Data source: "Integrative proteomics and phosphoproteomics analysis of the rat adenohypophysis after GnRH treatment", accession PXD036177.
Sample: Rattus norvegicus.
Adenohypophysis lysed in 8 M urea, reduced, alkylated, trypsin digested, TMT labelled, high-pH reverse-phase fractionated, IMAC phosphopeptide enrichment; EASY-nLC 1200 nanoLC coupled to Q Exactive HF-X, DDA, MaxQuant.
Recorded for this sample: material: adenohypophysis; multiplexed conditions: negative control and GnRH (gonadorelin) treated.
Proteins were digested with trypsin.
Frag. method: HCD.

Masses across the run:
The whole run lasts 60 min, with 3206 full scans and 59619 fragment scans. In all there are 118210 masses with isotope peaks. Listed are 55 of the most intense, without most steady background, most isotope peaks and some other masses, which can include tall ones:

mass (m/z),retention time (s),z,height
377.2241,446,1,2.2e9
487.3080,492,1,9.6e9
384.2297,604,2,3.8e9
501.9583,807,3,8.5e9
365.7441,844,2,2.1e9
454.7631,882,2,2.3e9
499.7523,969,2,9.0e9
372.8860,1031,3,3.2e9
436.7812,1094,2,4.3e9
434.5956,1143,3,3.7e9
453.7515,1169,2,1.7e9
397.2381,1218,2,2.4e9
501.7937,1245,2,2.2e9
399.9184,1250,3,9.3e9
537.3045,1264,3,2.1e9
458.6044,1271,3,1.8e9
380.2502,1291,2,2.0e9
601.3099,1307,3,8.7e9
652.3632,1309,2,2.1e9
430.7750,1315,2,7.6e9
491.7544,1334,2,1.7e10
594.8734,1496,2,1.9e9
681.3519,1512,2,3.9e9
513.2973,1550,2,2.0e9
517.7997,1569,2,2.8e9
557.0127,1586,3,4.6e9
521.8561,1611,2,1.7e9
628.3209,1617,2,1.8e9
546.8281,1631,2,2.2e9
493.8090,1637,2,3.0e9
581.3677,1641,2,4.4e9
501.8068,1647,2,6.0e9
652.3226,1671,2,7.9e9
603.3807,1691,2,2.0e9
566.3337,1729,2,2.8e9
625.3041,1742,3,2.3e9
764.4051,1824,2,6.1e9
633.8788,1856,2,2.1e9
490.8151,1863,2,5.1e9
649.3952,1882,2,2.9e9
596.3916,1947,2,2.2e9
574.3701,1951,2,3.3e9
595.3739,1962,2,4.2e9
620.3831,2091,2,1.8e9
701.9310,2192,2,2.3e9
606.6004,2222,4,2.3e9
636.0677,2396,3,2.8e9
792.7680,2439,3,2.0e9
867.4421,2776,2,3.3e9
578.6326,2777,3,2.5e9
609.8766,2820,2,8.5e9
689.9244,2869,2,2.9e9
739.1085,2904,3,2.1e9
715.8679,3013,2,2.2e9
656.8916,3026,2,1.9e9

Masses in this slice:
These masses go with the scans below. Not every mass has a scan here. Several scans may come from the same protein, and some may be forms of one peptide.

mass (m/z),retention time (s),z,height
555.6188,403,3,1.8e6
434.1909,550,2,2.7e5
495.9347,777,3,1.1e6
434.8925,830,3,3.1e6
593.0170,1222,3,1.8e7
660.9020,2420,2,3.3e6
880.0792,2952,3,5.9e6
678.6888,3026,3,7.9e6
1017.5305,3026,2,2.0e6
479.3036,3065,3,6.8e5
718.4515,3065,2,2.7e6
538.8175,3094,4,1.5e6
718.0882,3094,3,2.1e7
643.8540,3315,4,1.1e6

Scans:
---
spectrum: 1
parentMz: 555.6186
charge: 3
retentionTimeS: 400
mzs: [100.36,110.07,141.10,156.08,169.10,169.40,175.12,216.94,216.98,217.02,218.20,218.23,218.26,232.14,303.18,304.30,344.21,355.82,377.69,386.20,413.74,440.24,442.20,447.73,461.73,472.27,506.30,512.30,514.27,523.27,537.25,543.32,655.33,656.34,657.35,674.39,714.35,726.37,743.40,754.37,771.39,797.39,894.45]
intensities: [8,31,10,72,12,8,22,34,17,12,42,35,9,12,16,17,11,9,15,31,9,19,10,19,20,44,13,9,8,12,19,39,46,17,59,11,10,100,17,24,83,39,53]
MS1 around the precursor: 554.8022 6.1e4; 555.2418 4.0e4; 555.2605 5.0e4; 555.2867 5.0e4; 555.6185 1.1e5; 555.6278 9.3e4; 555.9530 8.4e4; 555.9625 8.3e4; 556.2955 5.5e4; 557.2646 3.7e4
Putative IDs:
* [TMT6plex]-NQANNPAATNHAGR | almost certain
Matched peaks: 726.37 y7 | 771.39 b5 | 657.35 b4 | 894.45 y9 | 655.33 y6 | 472.27 b2 | 543.32 b3 | 797.39 y8 | 110.07 immonium H | 754.37 b5-NH3 | 175.12 y1 | 440.24 y4 | 447.73 y9^2+ | 537.25 y5-NH3 | 743.40 a5 | 303.18 y3 | 169.10 int. PA | 232.14 y2 | 344.21 b1 | 141.10 int. PA-CO

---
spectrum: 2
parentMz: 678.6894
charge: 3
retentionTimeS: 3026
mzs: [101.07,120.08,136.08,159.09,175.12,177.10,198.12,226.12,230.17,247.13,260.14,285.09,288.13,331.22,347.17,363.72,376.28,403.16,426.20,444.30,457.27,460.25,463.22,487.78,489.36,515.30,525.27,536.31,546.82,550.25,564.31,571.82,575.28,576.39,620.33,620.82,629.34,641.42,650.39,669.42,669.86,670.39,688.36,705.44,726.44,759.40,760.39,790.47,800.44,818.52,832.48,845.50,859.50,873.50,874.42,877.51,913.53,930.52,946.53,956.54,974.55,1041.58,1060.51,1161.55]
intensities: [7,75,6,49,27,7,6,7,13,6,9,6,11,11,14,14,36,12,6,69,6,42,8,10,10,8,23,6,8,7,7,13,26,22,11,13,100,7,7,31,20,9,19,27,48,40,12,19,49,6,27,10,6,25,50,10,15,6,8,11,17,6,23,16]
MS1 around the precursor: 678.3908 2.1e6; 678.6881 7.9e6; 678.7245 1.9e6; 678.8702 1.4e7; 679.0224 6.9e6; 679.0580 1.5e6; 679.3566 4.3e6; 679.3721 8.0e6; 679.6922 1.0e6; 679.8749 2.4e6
Putative IDs:
* [TMT6plex]-TLPQGFTWDALDLGDR | almost certain
Matched peaks: 120.08 immonium F | 444.30 b2 | 874.42 y8 | 159.09 immonium W | 726.44 b5 | 460.25 y4 | 759.40 y7 | 669.42 b4 | 175.12 y1 | 575.28 y5 | 873.50 b6 | 1060.51 y9 | 688.36 y6 | 974.55 b7 | 1161.55 y10 | 347.17 y3 | 230.17 tag ion | 403.16 int. TWD | 956.54 b7-H2O | 331.22 b1 | 101.07 immonium Q | 226.12 int. PQ | 198.12 int. PQ-CO

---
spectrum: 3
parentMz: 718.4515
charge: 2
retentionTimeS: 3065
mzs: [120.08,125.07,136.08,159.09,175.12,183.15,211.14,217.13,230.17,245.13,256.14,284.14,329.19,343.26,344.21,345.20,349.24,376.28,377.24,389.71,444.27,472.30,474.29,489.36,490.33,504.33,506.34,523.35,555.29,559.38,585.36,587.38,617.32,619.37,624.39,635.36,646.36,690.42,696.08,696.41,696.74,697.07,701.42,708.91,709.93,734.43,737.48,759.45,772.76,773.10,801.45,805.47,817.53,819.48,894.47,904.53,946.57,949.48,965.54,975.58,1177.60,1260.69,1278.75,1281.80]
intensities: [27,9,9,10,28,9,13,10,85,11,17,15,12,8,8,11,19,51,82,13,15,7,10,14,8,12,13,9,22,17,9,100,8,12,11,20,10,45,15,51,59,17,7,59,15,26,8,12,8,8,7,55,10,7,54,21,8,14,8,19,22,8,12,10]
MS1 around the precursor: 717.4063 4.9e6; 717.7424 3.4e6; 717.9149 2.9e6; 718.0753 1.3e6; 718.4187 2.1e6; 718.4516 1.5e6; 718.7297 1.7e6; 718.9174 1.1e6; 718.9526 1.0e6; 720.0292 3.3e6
Putative IDs:
* [TMT6plex]-FLESLLQK[TMT6plex] | almost certain
Matched peaks: 230.17 tag ion | 377.24 b1 | 376.28 y1 | 120.08 immonium F | 349.24 a1 | 619.37 b3 | 504.33 y2 | 817.53 y5 | 490.33 b2 | 946.57 y6 | 819.48 b5

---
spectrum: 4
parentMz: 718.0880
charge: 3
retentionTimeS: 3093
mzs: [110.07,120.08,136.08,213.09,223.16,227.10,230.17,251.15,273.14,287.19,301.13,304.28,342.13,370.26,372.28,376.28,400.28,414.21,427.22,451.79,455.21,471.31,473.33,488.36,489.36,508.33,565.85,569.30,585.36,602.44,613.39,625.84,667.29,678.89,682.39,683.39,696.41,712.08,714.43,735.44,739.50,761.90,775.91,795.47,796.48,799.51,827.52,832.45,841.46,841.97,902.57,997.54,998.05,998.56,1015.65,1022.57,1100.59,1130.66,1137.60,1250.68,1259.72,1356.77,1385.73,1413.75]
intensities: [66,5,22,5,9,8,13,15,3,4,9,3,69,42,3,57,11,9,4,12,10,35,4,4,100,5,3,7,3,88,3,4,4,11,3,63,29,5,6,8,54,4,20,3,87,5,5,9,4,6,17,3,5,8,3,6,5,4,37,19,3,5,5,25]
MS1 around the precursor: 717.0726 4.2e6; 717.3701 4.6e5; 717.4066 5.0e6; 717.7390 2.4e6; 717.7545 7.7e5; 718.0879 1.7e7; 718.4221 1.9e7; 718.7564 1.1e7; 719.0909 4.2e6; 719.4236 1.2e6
Putative IDs:
* [TMT6plex]-GLAPDLPEDLYHLIK[TMT6plex] | almost certain
Matched peaks: 489.36 y2 | 602.44 y3 | 796.48 b6 | 342.13 int. PED | 110.07 immonium H | 683.39 b5 | 376.28 y1 | 739.50 y4 | 370.26 y4^2+ | 1137.60 b9 | 471.31 b3 | 1413.75 b11 | 136.08 immonium Y | 775.91 b12^2+ | 1250.68 b10 | 902.57 y5 | 251.15 int. HL | 230.17 tag ion | 451.79 y5^2+ | 678.89 y9^2+ | 400.28 b2 | 455.21 int. DLPE | 414.21 int. LYH | 301.13 int. YH | 832.45 b13^2+ | 223.16 int. HL-CO | 735.44 y10^2+ | 227.10 int. PE | 1022.57 b8 | 841.97 y12^2+ 13C | 1356.77 y9 | 508.33 y6^2+ | 712.08 precursor-H2O^3+ | 213.09 int. PD | 841.46 y12^2+ | 667.29 int. PDLPED | 287.19 b1 | 273.14 int. YH-CO | 372.28 a2 | 565.85 y7^2+ | 1015.65 y6 | 1259.72 y8

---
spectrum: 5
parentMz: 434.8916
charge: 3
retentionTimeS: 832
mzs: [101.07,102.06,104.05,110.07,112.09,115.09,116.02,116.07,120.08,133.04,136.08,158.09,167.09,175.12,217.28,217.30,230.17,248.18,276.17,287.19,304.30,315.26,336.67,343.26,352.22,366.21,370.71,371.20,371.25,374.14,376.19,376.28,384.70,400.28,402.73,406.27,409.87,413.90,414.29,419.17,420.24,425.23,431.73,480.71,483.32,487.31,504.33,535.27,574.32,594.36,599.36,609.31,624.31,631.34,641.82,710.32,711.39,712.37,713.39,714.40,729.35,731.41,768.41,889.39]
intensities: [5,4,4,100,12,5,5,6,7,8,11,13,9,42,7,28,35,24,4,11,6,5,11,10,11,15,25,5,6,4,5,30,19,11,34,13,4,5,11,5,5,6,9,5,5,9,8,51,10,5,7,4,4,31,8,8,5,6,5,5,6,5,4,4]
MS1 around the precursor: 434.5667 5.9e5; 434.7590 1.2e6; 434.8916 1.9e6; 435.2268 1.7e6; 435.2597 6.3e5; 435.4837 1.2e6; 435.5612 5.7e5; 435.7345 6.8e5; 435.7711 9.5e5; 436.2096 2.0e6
Putative IDs:
* [TMT6plex]-LAC[Carbamidomethyl]GHVC[Carbamidomethyl]TR | almost certain
Matched peaks: 110.07 immonium H | 535.27 y4 | 175.12 y1 | 230.17 tag ion | 631.34 b4 | 384.70 b5^2+ | 158.09 y1-NH3 | 112.09 immonium R-NH3 | 414.29 b2 | 336.67 y5^2+ | 343.26 b1 | 574.32 b3 | 133.04 immonium C(cam) | 425.23 b6-H2O^2+ | 729.35 y6 | 419.17 y3-NH3 | 315.26 a1 | 480.71 y8^2+ | 768.41 b5 | 276.17 y2 | 889.39 y7

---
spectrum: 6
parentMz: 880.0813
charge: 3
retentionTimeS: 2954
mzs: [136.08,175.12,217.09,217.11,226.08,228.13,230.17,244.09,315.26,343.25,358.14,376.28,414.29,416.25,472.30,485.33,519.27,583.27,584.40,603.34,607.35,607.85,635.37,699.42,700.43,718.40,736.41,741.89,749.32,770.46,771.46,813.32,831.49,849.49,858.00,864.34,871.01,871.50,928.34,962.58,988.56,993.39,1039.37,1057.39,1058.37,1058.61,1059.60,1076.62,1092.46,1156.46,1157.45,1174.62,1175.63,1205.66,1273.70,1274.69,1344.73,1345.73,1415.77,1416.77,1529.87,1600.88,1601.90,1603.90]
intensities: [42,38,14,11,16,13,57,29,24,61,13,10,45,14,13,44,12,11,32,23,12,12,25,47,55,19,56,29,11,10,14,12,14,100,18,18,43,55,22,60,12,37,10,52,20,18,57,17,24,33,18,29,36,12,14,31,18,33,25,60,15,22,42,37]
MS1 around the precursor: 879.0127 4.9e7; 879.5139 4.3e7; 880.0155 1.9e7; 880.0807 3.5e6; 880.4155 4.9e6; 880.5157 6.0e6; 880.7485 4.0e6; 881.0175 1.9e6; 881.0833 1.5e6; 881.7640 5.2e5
Putative IDs:
* [TMT6plex]-ELYTLLNENYVEDDDNM[Oxidation]FR | almost certain
Matched peaks: 849.49 b5 | 962.58 b6 | 230.17 tag ion | 1059.60 b7-NH3 | 736.41 b4 | 1057.39 y8 | 136.08 immonium Y | 175.12 y1 | 993.39 y8-CH4SO | 1156.46 y9 | 635.37 b3 | 1092.46 y9-CH4SO | 928.34 y7 | 718.40 b4-H2O | 864.34 y7-CH4SO | 1058.61 b7-H2O | 1076.62 b7 | 831.49 b5-H2O | 472.30 b2 | 358.14 int. NEN | 519.27 y4-CH4SO | 813.32 y6 | 1205.66 b8 | 583.27 y4 | 1039.37 y8-H2O

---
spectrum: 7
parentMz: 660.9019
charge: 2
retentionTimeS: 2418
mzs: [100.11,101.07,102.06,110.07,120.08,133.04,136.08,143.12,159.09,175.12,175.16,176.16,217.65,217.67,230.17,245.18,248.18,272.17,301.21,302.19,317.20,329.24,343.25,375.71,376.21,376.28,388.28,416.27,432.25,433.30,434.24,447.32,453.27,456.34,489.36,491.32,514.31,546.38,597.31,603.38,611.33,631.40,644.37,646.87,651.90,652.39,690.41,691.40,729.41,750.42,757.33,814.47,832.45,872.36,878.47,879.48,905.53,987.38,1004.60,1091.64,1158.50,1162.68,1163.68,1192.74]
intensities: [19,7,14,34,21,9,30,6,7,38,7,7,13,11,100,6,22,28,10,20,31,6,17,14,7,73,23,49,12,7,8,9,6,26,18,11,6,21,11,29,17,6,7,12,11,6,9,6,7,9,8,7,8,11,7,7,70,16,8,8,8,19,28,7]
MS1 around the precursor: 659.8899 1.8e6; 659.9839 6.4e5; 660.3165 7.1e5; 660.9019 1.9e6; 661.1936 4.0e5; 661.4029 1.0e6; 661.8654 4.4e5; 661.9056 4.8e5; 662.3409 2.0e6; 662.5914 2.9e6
Putative IDs:
* [TMT6plex]-SVPTW[Dioxidation]LK[TMT6plex] | highly likely
Matched peaks: 230.17 tag ion | 376.28 y1 | 905.53 y5 | 416.27 b2 | 317.20 b1 | 388.28 a2 | 489.36 y2 | 651.90 precursor-H2O^2+ | 690.41 y3-NH3 | 1004.60 y6 | 832.45 b5 | 159.09 immonium W | 652.39 precursor-NH3^2+ | 453.27 y5^2+

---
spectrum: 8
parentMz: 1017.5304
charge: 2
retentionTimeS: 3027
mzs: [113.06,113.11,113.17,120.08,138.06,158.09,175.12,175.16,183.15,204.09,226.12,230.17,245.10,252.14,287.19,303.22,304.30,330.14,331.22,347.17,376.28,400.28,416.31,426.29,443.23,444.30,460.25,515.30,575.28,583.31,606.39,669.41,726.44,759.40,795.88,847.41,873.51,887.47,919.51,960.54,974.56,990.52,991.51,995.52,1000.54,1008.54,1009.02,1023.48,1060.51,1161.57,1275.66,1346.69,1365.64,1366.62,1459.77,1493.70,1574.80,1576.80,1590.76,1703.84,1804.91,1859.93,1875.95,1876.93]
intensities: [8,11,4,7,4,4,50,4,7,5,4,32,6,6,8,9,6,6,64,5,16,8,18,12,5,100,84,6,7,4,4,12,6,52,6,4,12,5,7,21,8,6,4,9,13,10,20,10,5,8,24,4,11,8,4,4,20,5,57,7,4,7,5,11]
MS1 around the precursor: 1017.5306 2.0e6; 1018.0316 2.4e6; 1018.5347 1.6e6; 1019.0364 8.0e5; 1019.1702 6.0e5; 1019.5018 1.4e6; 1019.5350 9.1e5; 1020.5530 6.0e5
Same neutral mass as scan 2, at another charge and at about the same time. Shared peaks include scan 2's b7, y1, y3, y4, y5, y7, y9 and y10.
Putative IDs:
* [TMT6plex]-TLPQGFTWDALDLGDR | almost certain
Matched peaks: 444.30 b2 | 460.25 y4 | 331.22 b1 | 1590.76 y14 | 759.40 y7 | 175.12 y1 | 230.17 tag ion | 1275.66 b9 | 1574.80 b12 | 1009.02 precursor-NH3^2+ | 416.31 a2 | 873.51 b6 | 426.29 b2-H2O | 669.41 b4 | 1365.64 y12 | 303.22 a1 | 974.56 b7 | 1161.57 y10 | 1703.84 y15 | 1859.93 b15 | 120.08 immonium F | 575.28 y5 | 795.88 y14^2+ | 726.44 b5 | 330.14 y3-NH3 | 1060.51 y9 | 443.23 y4-NH3 | 347.17 y3 | 1346.69 b10 | 1459.77 b11 | 226.12 int. PQ | 158.09 y1-NH3 | 1493.70 y13

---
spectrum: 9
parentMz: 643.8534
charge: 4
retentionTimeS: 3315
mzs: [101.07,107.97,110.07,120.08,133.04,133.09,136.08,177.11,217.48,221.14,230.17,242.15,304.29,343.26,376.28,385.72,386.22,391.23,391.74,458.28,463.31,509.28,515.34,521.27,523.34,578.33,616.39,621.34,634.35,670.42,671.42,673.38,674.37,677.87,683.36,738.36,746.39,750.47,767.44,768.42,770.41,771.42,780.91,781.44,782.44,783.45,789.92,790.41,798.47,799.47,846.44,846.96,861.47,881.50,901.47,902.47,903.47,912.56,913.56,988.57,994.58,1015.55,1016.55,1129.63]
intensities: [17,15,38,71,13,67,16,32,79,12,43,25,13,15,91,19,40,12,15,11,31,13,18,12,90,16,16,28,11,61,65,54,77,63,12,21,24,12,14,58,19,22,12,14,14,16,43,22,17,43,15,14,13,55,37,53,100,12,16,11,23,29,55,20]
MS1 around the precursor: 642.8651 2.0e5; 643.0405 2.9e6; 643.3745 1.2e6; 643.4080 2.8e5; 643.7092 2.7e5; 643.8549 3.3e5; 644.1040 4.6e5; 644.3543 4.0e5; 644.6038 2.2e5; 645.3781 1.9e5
Putative IDs: none found

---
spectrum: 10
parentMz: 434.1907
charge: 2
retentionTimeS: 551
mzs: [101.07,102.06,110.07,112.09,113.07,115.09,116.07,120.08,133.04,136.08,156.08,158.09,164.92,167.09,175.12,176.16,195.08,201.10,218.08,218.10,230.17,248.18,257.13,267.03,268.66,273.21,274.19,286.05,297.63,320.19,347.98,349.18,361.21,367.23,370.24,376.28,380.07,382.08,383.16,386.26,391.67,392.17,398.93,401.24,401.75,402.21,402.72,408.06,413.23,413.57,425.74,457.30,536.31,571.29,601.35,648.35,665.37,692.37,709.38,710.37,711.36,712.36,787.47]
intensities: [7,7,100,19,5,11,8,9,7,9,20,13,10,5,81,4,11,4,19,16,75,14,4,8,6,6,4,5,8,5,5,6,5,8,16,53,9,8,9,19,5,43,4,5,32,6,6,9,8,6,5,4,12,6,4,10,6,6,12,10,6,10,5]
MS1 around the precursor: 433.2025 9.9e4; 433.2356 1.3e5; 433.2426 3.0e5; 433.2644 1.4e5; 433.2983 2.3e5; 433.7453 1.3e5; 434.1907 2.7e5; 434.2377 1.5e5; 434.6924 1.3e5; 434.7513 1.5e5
Putative IDs: unknown

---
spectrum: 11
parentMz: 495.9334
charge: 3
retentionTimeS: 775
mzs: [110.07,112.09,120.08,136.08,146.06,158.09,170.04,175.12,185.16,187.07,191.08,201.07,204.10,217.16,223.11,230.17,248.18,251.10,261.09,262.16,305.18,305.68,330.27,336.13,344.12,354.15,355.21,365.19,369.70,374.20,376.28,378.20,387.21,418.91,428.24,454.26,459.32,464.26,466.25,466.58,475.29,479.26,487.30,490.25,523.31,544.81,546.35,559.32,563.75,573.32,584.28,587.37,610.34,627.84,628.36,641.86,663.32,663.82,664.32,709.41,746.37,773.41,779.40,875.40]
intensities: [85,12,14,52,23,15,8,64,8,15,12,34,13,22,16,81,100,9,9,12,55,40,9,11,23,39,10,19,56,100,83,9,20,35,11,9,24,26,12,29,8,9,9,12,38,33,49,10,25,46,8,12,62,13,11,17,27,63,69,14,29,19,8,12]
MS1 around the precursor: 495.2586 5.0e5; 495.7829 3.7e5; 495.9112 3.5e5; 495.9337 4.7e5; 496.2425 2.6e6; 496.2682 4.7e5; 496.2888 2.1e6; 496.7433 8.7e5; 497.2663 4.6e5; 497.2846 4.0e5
Putative IDs: none found

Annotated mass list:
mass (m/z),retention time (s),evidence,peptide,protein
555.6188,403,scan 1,[TMT6plex]-NQANNPAATNHAGR,Znfx1
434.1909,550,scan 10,unknown,-
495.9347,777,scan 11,unknown,-
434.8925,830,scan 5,[TMT6plex]-LAC[Carbamidomethyl]GHVC[Carbamidomethyl]TR,Znfx1
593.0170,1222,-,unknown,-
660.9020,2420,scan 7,[TMT6plex]-SVPTW[Dioxidation]LK[TMT6plex],Rps13
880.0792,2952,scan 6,[TMT6plex]-ELYTLLNENYVEDDDNM[Oxidation]FR,Nmt1
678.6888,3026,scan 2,[TMT6plex]-TLPQGFTWDALDLGDR,Nmt1
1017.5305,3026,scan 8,[TMT6plex]-TLPQGFTWDALDLGDR,Nmt1
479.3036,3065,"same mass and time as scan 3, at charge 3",[TMT6plex]-FLESLLQK[TMT6plex],Znfx1
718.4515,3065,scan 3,[TMT6plex]-FLESLLQK[TMT6plex],Znfx1
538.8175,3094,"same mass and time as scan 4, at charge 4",[TMT6plex]-GLAPDLPEDLYHLIK[TMT6plex],Rps13
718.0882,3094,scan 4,[TMT6plex]-GLAPDLPEDLYHLIK[TMT6plex],Rps13
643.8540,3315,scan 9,unknown,-

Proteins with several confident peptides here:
- Scans 1, 3 and 5: 3 peptides of NFX1-type zinc finger-containing protein 1 (Znfx1, Q7TP99). These scans cover residues 144-157, 252-259 and 1400-1408 of its 2018 residues.
- Scans 2, 6 and 8: 2 peptides of Glycylpeptide N-tetradecanoyltransferase 1 (Nmt1, Q8K1Q0). These scans cover residues 151-166 and 171-189 of its 496 residues.
- Scans 4 and 7: 2 peptides of Small ribosomal subunit protein uS15 (Rps13, P62278). These scans cover residues 21-27 and 79-93 of its 151 residues.